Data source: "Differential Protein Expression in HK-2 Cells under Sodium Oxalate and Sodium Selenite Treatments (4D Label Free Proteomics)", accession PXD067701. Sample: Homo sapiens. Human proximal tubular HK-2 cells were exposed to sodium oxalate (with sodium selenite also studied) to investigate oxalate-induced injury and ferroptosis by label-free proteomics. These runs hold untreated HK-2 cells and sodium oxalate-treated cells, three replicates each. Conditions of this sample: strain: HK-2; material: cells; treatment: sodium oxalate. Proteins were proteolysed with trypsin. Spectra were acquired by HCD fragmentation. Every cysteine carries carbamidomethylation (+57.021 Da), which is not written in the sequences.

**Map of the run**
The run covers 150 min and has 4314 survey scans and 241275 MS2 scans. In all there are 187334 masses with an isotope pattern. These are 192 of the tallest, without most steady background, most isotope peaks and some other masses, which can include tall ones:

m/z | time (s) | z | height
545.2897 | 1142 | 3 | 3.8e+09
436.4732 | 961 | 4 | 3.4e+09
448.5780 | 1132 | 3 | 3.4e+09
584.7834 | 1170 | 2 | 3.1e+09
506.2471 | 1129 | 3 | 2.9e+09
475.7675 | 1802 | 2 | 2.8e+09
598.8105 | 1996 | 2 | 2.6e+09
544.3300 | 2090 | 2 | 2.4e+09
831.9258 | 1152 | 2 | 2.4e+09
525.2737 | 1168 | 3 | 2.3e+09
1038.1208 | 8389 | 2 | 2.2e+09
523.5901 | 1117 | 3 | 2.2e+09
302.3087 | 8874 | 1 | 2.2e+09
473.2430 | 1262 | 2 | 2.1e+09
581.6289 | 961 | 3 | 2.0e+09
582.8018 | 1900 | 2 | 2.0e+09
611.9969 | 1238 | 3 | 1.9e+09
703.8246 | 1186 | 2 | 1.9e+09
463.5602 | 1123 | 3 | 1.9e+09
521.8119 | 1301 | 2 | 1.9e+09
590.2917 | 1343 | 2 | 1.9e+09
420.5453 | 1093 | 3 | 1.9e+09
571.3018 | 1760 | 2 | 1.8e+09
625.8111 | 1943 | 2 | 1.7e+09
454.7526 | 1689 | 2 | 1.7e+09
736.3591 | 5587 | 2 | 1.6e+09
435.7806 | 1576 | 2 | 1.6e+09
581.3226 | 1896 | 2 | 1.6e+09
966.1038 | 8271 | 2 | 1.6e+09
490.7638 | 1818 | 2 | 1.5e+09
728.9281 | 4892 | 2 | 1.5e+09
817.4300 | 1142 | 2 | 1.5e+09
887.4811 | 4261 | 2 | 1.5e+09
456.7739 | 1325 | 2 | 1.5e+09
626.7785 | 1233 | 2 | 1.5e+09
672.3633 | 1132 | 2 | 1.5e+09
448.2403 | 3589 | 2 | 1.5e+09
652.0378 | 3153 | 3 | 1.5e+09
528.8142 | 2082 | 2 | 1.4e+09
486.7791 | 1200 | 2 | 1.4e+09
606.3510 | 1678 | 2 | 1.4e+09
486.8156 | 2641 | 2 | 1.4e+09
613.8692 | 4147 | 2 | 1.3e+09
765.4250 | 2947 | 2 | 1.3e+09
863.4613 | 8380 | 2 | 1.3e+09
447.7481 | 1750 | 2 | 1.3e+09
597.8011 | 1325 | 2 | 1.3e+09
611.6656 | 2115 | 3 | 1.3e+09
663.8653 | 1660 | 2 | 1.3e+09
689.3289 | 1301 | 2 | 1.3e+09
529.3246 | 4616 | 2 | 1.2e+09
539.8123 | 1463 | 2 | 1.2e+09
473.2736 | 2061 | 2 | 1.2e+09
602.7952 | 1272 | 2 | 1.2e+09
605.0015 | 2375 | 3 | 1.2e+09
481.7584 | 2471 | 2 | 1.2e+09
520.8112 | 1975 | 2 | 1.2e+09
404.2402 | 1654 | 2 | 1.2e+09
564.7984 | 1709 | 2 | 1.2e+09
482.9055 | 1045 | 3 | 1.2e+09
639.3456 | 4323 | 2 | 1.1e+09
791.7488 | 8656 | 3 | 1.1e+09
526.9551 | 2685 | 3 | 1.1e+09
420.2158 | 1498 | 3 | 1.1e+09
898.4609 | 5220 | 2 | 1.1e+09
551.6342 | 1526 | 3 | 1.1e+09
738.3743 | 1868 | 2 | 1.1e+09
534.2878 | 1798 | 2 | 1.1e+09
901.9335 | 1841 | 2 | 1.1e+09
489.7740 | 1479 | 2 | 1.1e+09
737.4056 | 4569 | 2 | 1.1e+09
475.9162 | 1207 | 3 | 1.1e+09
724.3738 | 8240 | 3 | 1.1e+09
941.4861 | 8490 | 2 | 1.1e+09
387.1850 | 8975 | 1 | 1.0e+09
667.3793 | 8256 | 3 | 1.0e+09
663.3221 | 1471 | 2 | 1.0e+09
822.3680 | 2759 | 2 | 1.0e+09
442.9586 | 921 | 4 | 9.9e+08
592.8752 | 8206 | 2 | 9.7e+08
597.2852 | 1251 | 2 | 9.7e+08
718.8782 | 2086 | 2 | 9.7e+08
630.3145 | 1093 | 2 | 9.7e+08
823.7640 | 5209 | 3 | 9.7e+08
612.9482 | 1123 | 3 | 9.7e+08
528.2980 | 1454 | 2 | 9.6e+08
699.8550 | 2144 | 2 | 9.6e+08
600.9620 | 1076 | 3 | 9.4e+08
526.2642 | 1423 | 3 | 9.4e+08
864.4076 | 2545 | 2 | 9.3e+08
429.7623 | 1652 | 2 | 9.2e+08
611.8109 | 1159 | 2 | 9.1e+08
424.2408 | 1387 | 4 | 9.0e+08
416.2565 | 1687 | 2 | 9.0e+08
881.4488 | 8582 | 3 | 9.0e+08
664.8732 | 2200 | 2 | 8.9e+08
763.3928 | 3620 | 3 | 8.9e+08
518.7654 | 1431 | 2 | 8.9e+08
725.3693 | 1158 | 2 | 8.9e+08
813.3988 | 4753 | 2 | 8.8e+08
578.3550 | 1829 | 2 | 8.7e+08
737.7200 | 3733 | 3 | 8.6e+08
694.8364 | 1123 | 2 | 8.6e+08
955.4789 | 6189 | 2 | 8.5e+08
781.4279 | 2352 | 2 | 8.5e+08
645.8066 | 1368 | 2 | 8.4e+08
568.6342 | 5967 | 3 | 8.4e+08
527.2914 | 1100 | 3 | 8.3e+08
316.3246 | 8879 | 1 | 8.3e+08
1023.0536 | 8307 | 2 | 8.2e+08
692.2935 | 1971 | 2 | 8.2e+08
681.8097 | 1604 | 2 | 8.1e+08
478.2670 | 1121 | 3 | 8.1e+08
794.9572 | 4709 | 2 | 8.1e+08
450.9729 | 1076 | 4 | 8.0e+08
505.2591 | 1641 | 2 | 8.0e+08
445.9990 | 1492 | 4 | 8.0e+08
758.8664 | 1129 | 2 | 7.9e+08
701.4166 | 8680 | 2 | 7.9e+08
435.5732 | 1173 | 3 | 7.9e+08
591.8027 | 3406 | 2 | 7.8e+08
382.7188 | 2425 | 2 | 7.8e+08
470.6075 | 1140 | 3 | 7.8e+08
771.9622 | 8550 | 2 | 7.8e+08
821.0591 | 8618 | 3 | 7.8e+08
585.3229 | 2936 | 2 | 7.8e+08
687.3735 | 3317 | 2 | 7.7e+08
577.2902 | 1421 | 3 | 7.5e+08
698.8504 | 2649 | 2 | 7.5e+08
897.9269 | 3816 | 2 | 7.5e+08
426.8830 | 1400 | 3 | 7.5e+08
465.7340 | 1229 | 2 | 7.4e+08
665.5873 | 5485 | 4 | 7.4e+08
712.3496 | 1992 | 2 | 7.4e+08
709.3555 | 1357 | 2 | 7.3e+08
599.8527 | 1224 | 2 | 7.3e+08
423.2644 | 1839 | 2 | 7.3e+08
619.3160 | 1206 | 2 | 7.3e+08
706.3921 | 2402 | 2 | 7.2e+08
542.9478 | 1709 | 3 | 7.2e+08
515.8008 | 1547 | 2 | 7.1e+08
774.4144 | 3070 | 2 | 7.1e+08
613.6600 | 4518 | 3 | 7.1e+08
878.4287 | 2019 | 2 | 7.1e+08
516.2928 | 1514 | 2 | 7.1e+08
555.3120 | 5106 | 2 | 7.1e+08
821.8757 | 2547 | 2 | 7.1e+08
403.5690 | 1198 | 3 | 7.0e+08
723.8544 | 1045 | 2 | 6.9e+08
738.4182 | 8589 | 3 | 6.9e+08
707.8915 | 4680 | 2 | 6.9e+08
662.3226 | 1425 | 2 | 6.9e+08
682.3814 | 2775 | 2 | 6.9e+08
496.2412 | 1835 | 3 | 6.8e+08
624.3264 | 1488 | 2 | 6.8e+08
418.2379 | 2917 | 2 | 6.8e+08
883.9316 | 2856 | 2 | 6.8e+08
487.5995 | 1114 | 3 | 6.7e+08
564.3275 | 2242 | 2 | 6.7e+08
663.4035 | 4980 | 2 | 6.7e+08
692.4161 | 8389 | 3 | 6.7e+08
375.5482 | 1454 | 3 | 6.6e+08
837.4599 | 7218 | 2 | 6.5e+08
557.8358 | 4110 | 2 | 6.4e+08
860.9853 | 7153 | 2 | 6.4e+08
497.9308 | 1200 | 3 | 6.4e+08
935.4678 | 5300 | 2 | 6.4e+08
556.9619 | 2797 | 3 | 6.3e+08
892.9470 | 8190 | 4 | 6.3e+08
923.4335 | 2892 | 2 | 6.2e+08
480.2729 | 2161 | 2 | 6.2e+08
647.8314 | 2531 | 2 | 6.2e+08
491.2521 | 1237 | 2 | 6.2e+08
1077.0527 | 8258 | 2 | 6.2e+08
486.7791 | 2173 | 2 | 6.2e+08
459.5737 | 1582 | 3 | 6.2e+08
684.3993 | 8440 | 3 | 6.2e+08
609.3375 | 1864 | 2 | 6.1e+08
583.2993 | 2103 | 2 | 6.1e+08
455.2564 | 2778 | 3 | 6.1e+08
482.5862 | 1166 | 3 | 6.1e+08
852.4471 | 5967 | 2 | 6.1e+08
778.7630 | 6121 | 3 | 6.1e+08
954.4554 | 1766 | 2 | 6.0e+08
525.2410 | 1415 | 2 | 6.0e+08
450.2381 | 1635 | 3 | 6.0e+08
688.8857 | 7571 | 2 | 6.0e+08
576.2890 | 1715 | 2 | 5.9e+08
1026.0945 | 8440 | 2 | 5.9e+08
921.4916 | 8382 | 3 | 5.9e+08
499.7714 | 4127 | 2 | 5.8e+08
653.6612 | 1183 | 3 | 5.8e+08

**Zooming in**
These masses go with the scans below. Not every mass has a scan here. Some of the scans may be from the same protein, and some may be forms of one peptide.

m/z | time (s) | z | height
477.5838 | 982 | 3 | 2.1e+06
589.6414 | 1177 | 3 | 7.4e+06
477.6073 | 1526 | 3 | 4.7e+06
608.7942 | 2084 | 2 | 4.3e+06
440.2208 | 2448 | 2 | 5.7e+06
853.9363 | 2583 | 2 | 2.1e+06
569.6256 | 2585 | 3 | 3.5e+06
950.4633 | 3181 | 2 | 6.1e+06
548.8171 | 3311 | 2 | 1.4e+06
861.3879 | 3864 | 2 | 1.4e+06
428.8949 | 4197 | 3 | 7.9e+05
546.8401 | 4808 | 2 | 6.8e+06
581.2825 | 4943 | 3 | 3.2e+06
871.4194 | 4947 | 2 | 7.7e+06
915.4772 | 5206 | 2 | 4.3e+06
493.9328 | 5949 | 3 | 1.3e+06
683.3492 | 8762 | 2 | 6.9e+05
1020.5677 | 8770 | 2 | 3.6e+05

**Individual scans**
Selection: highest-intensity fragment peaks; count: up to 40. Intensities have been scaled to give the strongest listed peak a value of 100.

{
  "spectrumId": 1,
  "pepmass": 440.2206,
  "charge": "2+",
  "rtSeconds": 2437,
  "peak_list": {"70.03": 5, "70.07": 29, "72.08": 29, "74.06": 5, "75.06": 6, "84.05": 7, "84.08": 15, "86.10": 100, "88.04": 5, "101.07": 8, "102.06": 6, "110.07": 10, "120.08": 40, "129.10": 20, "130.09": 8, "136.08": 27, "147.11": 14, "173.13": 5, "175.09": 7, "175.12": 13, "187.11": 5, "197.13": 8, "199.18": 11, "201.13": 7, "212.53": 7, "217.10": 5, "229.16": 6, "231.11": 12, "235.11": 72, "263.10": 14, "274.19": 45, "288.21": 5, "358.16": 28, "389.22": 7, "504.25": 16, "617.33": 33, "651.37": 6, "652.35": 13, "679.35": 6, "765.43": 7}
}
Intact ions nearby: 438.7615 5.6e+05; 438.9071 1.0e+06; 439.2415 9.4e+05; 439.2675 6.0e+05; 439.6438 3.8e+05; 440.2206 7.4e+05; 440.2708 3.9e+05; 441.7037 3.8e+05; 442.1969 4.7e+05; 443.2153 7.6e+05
First choice: DFLDDVR [almost certain]
From: Signal peptidase complex catalytic subunit SEC11A (SEC11A, P67812)
Peak labels: immonium V = 72.08; immonium L/I = 86.10; a1 = 88.04; immonium F = 120.08; y1 = 175.12; a2 = 235.11; b2 = 263.10; y2 = 274.19; y3 = 389.22; y4 = 504.25; y5 = 617.33

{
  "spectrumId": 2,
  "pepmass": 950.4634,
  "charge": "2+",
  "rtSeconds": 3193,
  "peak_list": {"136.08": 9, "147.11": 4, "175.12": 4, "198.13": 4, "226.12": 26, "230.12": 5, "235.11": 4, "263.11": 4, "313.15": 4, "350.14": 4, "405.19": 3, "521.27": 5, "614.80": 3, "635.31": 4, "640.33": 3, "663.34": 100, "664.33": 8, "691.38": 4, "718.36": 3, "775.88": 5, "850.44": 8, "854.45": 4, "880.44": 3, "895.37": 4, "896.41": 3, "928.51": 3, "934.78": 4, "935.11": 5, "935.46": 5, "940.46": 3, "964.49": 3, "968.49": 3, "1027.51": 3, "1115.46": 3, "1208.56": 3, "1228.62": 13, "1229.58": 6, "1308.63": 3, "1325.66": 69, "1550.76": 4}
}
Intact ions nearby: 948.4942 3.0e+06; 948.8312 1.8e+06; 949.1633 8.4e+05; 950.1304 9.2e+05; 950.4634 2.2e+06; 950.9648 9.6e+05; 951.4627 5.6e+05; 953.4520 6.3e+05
First choice: DFSPQPPYNYAVTASSR [almost certain]
From: U3 small nucleolar RNA-associated protein 15 homolog (UTP15, Q8TED0)
Peak labels: immonium Y = 136.08; y1 = 175.12; int. PQ-CO = 198.13; int. PQ = 226.12; a2 = 235.11; b2 = 263.11; int. SPQ = 313.15; b3 = 350.14; y5 = 521.27; y11^2 = 614.80; y12^2 = 663.34; y7 = 691.38; y13-H2O^2 = 718.36; y14^2 = 775.88; y8 = 854.45; y9 = 968.49; y11 = 1228.62; y12-NH3 = 1308.63; y12 = 1325.66; y14 = 1550.76

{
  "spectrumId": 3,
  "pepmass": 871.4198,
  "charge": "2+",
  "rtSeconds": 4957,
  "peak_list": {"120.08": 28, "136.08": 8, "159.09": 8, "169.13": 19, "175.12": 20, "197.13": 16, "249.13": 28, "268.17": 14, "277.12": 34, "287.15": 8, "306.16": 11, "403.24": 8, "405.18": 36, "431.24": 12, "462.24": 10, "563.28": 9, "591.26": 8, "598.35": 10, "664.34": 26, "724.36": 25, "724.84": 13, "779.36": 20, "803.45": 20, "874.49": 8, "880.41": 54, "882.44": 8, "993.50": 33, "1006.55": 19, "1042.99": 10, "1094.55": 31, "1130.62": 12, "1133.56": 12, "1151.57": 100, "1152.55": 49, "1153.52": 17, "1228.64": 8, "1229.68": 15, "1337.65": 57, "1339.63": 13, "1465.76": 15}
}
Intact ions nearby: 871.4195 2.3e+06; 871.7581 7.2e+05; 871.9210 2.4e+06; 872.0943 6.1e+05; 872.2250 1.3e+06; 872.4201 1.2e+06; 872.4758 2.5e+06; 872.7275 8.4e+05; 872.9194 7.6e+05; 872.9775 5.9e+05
First choice: FEQWGTLTDCVVMR [almost certain]
From: Heterogeneous nuclear ribonucleoprotein A1 (HNRNPA1, P09651) (or a close relative)
Peak labels: immonium F = 120.08; immonium W = 159.09; y1 = 175.12; a2 = 249.13; b2 = 277.12; y2 = 306.16; b4 = 591.26; y5 = 664.34; y12-H2O^2 = 724.36; y12-NH3^2 = 724.84; y6 = 779.36; y7 = 880.41; y8 = 993.50; y9 = 1094.55; y10-H2O = 1133.56; y10 = 1151.57; y11 = 1337.65

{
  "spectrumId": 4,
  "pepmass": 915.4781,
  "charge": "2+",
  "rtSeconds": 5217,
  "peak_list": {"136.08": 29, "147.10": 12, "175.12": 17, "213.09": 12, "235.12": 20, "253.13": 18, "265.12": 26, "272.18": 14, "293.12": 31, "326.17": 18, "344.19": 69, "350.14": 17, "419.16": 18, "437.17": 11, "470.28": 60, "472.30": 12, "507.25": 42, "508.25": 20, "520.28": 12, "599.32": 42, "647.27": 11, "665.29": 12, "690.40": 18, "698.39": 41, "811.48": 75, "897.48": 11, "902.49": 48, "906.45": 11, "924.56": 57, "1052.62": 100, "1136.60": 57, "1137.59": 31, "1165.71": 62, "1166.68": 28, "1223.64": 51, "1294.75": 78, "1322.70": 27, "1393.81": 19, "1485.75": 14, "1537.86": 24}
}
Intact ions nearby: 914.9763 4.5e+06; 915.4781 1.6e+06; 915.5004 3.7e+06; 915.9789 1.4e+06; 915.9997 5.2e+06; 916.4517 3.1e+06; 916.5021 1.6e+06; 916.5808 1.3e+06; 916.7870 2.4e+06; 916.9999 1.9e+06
First choice: [+43.0058]-STLYVSPHPDAFPSLR [about even]
From: Valine--tRNA ligase (VARS1, P26640), if the peptide is right
Peak labels: immonium Y = 136.08; y1 = 175.12; y4 = 472.30; b4 = 508.25; y9^2 = 520.28; y6 = 690.40; y8 = 902.49; y10 = 1136.60; y11 = 1223.64; y12 = 1322.70

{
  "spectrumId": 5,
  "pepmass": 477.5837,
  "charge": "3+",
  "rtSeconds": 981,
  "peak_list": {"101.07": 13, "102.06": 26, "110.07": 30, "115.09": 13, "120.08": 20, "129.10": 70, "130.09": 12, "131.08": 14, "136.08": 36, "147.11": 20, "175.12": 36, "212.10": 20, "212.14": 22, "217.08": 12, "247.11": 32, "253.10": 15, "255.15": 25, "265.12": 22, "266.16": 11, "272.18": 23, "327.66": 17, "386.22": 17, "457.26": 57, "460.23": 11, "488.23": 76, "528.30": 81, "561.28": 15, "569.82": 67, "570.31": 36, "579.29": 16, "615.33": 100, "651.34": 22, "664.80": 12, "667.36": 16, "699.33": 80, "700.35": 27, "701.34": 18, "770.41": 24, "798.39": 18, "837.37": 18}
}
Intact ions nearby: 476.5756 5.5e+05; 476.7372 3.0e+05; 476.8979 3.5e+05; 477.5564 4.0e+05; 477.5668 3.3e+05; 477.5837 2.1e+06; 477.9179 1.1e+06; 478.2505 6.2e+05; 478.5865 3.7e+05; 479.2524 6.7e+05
First choice: EYGRPNVSAANPR [almost certain]
From: Valine--tRNA ligase (VARS1, P26640)
Peak labels: a1 = 102.06; immonium Y = 136.08; y1 = 175.12; int. PN = 212.10; y2-NH3 = 255.15; a2 = 265.12; y2 = 272.18; y3 = 386.22; y4 = 457.26; b4-H2O = 488.23; y5 = 528.30; y11^2 = 569.82; y6 = 615.33; b6-H2O = 699.33

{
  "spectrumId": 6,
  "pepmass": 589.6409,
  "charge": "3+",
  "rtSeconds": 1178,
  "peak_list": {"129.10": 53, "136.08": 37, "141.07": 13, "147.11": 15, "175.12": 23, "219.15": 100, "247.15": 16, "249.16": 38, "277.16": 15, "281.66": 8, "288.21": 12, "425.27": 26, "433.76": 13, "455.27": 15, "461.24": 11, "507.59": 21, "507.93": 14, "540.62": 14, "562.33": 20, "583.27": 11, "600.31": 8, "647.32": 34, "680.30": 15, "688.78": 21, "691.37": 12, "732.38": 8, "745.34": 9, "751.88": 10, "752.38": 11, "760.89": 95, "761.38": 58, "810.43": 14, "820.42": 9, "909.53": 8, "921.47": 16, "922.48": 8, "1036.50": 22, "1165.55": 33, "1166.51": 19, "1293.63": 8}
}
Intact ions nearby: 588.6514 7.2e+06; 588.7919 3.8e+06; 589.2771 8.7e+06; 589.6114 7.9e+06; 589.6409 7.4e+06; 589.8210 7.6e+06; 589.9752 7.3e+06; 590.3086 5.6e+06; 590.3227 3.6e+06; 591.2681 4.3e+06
First choice: FVGGIKEDTEEHHLR [almost certain]
From: Heterogeneous nuclear ribonucleoprotein A1 (HNRNPA1, P09651) (or a close relative)
Peak labels: y1 = 175.12; a2 = 219.15; b2 = 247.15; y4^2 = 281.66; y2 = 288.21; y3 = 425.27; y7^2 = 461.24; y13^3 = 507.59; y14^3 = 540.62; y4 = 562.33; y9^2 = 583.27; y10^2 = 647.32; y5 = 691.37; y12^2 = 732.38; y13-H2O^2 = 751.88; y13-NH3^2 = 752.38; y13^2 = 760.89; y14^2 = 810.43; y6 = 820.42; y7 = 921.47; y8 = 1036.50; y9 = 1165.55; y10 = 1293.63

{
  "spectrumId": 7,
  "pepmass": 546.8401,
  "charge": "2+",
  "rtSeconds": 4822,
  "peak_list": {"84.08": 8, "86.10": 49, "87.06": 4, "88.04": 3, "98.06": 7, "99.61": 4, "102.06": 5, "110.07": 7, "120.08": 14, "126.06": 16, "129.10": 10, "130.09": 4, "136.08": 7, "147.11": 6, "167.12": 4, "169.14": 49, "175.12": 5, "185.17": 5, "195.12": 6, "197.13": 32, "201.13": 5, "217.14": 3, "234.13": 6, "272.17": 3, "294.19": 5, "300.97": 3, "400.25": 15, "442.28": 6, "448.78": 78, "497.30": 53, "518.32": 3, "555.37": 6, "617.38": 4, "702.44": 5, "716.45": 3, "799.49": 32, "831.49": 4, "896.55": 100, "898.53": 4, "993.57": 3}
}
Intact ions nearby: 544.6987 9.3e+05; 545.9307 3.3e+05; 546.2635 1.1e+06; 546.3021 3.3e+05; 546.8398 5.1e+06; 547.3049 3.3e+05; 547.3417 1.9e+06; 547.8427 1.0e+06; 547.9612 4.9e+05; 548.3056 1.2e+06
First choice: VPPPFLGLPR [almost certain]
From: Valine--tRNA ligase (VARS1, P26640)
Peak labels: immonium L/I = 86.10; immonium F = 120.08; int. PP-CO = 167.12; a2 = 169.14; y1 = 175.12; int. PP = 195.12; b2 = 197.13; y2 = 272.17; b3 = 294.19; y7^2 = 400.25; y4 = 442.28; y8^2 = 448.78; y9^2 = 497.30; y5 = 555.37; y6 = 702.44; y7 = 799.49; y8 = 896.55

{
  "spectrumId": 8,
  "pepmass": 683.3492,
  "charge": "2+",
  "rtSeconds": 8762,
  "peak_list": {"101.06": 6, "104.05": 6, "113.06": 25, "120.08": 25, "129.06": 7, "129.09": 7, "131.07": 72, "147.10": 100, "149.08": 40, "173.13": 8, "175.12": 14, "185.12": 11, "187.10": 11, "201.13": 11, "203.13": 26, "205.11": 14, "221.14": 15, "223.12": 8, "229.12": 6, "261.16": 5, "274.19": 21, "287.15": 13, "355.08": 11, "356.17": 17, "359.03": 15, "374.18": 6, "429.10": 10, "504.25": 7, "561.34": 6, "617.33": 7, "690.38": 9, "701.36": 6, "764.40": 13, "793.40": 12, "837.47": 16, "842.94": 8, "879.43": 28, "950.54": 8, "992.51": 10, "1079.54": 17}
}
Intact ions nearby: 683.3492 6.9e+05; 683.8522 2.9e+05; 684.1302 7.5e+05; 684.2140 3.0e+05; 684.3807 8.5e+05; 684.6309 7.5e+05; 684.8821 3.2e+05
Relative to scan 1, the neutral mass is about 486.26 Da heavier. Shared peaks include that scan's y1, y2, y4 and y5.
First choice: [+42.0106]-MLSLDFLDDVR [almost certain]
From: Signal peptidase complex catalytic subunit SEC11A (SEC11A, P67812)
Peak labels: immonium M = 104.05; immonium F = 120.08; y1 = 175.12; y2 = 274.19; b2 = 287.15; b3-H2O = 356.17; b3 = 374.18; y4 = 504.25; y5 = 617.33; y6 = 764.40; y7 = 879.43; y8 = 992.51; y9 = 1079.54

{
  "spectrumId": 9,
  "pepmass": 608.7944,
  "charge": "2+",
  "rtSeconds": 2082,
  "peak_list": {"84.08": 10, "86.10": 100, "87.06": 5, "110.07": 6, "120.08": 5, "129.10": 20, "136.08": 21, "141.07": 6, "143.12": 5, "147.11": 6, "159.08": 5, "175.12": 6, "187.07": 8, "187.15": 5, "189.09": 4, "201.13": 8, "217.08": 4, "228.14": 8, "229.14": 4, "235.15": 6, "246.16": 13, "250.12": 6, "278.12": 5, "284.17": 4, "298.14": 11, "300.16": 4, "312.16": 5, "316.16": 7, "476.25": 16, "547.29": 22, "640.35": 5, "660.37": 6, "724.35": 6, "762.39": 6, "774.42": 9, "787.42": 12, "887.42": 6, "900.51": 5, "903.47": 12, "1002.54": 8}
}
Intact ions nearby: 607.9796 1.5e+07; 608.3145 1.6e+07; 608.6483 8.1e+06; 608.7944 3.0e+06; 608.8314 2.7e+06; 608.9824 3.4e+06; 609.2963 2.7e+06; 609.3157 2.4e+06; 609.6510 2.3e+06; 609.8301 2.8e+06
First choice: DTLYWNNYK [about even]
From: U3 small nucleolar RNA-associated protein 15 homolog (UTP15, Q8TED0), if the peptide is right
Peak labels: immonium K-NH3 = 84.08; immonium L/I = 86.10; immonium N = 87.06; y1-H2O = 129.10; immonium Y = 136.08; y1 = 147.11; a2 = 189.09; b2 = 217.08; b3-H2O = 312.16; y5 = 724.35; y6 = 887.42

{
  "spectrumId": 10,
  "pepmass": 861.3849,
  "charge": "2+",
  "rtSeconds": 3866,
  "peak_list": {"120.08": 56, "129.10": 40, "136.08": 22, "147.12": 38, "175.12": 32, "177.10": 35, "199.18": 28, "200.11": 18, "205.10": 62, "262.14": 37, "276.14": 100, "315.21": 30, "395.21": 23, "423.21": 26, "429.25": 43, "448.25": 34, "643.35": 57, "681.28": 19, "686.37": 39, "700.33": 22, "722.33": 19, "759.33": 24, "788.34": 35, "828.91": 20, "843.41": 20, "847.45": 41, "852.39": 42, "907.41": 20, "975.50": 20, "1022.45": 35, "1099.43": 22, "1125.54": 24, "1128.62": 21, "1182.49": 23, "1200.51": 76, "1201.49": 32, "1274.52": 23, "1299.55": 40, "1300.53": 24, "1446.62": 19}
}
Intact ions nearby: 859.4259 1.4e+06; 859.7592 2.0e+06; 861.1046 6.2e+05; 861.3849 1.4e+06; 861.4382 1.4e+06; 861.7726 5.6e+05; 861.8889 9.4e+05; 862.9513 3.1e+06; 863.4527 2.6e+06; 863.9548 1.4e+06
First choice: GFAFVTFDDHDSVDK + a sodium ion in place of a proton (+21.982 Da) (site open) [highly likely]
From: Heterogeneous nuclear ribonucleoprotein A1 (HNRNPA1, P09651) (or a close relative)
Peak labels: immonium F = 120.08; y1-H2O = 129.10; y1 = 147.12; a2 = 177.10; b2 = 205.10; y2 = 262.14; b3 = 276.14; a4 = 395.21; b4 = 423.21; y4 = 448.25; b12^2 = 681.28; y6 = 700.33; y13^2 = 759.33; b14^2 = 788.34; prec-H2O^2 = 852.39; b9 = 1022.45; y9 = 1099.43; y10-H2O = 1182.49; y10 = 1200.51; b11 = 1274.52; y11 = 1299.55; y12 = 1446.62

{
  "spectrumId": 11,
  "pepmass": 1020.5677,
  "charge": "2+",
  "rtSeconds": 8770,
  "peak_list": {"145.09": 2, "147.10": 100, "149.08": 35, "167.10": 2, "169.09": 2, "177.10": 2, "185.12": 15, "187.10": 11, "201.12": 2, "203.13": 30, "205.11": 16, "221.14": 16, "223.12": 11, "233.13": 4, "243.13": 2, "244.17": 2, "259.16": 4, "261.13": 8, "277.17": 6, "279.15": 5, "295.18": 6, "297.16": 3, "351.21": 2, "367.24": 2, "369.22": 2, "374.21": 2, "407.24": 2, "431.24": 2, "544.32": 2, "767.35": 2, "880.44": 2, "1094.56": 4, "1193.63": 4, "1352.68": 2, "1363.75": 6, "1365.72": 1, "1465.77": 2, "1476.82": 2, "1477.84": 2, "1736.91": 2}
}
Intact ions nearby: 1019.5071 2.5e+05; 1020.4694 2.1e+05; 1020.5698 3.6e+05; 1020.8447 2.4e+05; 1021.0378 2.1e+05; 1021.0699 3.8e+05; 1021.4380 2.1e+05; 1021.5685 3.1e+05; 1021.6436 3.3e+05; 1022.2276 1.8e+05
First choice: GFVPYIGIVTILMNDYPK [highly likely]
From: Signal peptidase complex catalytic subunit SEC11A (SEC11A, P67812)
Peak labels: a2 = 177.10; y2 = 244.17; y3 = 407.24; y6 = 767.35; y7 = 880.44; y9 = 1094.56; y10 = 1193.63; y12 = 1363.75; y13 = 1476.82; y15 = 1736.91

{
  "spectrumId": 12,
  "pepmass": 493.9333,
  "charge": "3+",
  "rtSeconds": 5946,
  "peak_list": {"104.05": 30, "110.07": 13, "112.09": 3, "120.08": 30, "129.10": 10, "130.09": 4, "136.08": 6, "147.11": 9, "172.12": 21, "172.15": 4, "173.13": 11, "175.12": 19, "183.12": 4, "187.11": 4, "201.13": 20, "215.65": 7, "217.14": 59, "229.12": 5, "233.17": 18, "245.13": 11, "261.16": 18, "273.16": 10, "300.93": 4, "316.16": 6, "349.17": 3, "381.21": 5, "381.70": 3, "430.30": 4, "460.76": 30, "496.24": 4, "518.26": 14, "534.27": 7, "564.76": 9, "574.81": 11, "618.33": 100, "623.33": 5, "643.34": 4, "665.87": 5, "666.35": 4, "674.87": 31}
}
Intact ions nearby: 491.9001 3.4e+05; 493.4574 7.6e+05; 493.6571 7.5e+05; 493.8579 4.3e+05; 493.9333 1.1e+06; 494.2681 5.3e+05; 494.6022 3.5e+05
First choice: MLSLDFLDDVRR [almost certain]
From: Signal peptidase complex catalytic subunit SEC11A (SEC11A, P67812)
Peak labels: immonium M = 104.05; immonium R-NH3 = 112.09; immonium F = 120.08; int. LS-CO = 173.13; y1 = 175.12; int. LS-H2O = 183.12; int. LS = 201.13; y3^2 = 215.65; a2 = 217.14; int. FL-CO = 233.17; b2 = 245.13; int. FL = 261.16; y4^2 = 273.16; y3 = 430.30; y7^2 = 460.76; y8^2 = 518.26; y9^2 = 574.81; y10^2 = 618.33; y11-H2O^2 = 665.87; y11-NH3^2 = 666.35; y11^2 = 674.87

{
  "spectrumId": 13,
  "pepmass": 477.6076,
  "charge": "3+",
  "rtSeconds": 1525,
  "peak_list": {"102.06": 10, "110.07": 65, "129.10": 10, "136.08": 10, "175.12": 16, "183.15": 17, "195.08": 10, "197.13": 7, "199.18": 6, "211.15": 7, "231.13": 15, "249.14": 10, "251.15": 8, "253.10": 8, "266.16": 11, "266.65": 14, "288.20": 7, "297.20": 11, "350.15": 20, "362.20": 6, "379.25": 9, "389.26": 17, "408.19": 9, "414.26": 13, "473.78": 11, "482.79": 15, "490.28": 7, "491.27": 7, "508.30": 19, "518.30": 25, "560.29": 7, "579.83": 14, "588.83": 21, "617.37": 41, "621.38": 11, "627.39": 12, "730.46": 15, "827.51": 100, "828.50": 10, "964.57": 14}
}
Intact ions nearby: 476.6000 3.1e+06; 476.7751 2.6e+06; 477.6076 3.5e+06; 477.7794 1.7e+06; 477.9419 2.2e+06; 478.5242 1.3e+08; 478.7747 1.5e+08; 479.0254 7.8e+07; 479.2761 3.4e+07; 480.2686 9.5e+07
First choice: unidentified

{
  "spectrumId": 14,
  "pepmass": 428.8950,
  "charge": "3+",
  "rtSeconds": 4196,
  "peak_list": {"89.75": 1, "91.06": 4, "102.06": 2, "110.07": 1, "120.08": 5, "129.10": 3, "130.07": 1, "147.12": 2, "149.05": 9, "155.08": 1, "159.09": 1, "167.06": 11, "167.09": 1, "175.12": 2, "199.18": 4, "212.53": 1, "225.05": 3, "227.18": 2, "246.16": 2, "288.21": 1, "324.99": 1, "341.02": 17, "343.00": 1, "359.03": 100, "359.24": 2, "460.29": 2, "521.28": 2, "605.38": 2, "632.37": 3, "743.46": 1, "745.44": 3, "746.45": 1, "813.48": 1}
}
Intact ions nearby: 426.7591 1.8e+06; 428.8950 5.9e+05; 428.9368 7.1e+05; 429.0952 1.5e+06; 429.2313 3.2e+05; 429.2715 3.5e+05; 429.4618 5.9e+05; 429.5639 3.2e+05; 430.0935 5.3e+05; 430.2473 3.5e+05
First choice: ENPMAHFLLGR [about even]
From: Regulator of microtubule dynamics protein 3 (RMDN3, Q96TC7), if the peptide is right
Peak labels: a1 = 102.06; immonium H = 110.07; immonium F = 120.08; y1 = 175.12; y9^2 = 521.28; y5 = 605.38; y7 = 813.48

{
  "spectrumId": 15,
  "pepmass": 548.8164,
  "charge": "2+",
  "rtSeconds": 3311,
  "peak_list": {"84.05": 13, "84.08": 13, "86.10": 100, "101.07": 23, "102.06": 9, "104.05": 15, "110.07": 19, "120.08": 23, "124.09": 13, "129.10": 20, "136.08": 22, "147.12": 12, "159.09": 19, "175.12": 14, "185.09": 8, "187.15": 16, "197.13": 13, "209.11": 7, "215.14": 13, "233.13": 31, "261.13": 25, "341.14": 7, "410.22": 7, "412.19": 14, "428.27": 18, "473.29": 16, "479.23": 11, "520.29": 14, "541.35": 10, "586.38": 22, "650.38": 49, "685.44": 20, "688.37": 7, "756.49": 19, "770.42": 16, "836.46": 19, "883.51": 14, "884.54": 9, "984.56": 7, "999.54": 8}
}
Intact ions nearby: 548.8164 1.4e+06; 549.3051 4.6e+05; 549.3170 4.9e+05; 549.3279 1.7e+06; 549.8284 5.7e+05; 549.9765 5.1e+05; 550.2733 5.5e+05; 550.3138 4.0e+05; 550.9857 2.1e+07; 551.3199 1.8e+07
First choice: DPQAVLGALGR [almost certain]
From: Valine--tRNA ligase (VARS1, P26640)
Peak labels: immonium Q-NH3 = 84.05; immonium L/I = 86.10; immonium Q = 101.07; y1 = 175.12; a2 = 185.09; b3 = 341.14; b4 = 412.19; y5 = 473.29; y6 = 586.38; y7 = 685.44; y8 = 756.49; y9 = 884.54

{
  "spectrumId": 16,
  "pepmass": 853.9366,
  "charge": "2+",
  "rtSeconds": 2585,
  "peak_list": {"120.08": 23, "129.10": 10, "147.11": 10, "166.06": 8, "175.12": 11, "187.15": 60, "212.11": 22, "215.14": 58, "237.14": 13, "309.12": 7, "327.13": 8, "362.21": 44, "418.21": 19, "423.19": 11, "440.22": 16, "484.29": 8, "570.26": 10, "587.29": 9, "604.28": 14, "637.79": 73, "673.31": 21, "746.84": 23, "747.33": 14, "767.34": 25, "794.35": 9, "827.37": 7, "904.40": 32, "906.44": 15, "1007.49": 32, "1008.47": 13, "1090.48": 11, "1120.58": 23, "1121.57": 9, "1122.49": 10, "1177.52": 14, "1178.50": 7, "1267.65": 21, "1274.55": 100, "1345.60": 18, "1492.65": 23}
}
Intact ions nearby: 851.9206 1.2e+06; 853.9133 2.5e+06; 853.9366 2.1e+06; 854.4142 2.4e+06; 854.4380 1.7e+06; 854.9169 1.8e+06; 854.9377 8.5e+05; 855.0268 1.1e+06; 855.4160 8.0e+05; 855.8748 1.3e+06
First choice: NPDLFITGSYDHTVK [almost certain]
From: U3 small nucleolar RNA-associated protein 15 homolog (UTP15, Q8TED0)
Peak labels: immonium F = 120.08; y1-H2O = 129.10; y1 = 147.11; b2 = 212.11; b3-H2O = 309.12; b3 = 327.13; int. FIT = 362.21; b4-NH3 = 423.19; b4 = 440.22; y4 = 484.29; b5-NH3 = 570.26; b5 = 587.29; y8 = 906.44; y9 = 1007.49; y10 = 1120.58; y11 = 1267.65

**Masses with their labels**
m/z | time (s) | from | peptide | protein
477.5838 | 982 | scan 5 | EYGRPNVSAANPR | VARS1
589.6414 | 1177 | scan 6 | FVGGIKEDTEEHHLR | HNRNPA1 (or a close relative)
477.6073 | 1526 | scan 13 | not assigned | -
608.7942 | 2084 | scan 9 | DTLYWNNYK (uncertain) | UTP15, if the peptide is right
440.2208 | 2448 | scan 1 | DFLDDVR | SEC11A
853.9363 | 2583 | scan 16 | NPDLFITGSYDHTVK | UTP15
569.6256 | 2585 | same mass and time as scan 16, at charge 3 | NPDLFITGSYDHTVK | UTP15
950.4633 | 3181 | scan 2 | DFSPQPPYNYAVTASSR | UTP15
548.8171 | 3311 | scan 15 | DPQAVLGALGR | VARS1
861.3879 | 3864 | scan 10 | GFAFVTFDDHDSVDK and a sodium ion in place of a proton (+21.982 Da), position not fixed by the fragments | HNRNPA1 (or a close relative)
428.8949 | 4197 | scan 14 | ENPMAHFLLGR (uncertain) | RMDN3, if the peptide is right
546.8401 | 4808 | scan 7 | VPPPFLGLPR | VARS1
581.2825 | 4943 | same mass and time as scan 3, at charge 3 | FEQWGTLTDCVVMR | HNRNPA1 (or a close relative)
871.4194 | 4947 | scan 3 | FEQWGTLTDCVVMR | HNRNPA1 (or a close relative)
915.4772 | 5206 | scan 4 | [+43.0058]-STLYVSPHPDAFPSLR (only a guess) | VARS1, if the peptide is right
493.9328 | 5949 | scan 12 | MLSLDFLDDVRR | SEC11A
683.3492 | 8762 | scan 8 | [+42.0106]-MLSLDFLDDVR | SEC11A
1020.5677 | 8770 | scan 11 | GFVPYIGIVTILMNDYPK | SEC11A

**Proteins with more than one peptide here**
- Scans 1, 8, 11 and 12: 4 peptides of Signal peptidase complex catalytic subunit SEC11A (SEC11A, P67812). These scans cover residues 1-12 and 144-161 of its 179 residues.
- Scans 2 and 16: 2 peptides of U3 small nucleolar RNA-associated protein 15 homolog (UTP15, Q8TED0). These scans cover residues 45-61 and 176-190 of its 518 residues. Scan 9 may belong here too.
- Scans 3, 6 and 10: 3 peptides of Heterogeneous nuclear ribonucleoprotein A1 (HNRNPA1, P09651). These scans cover residues 34-47, 108-122 and 147-161 of its 372 residues. Each could also come from a close relative.
- Scans 5, 7 and 15: 3 peptides of Valine--tRNA ligase (VARS1, P26640). These scans cover residues 127-137, 322-334 and 624-633 of its 1264 residues. Scan 4 may belong here too.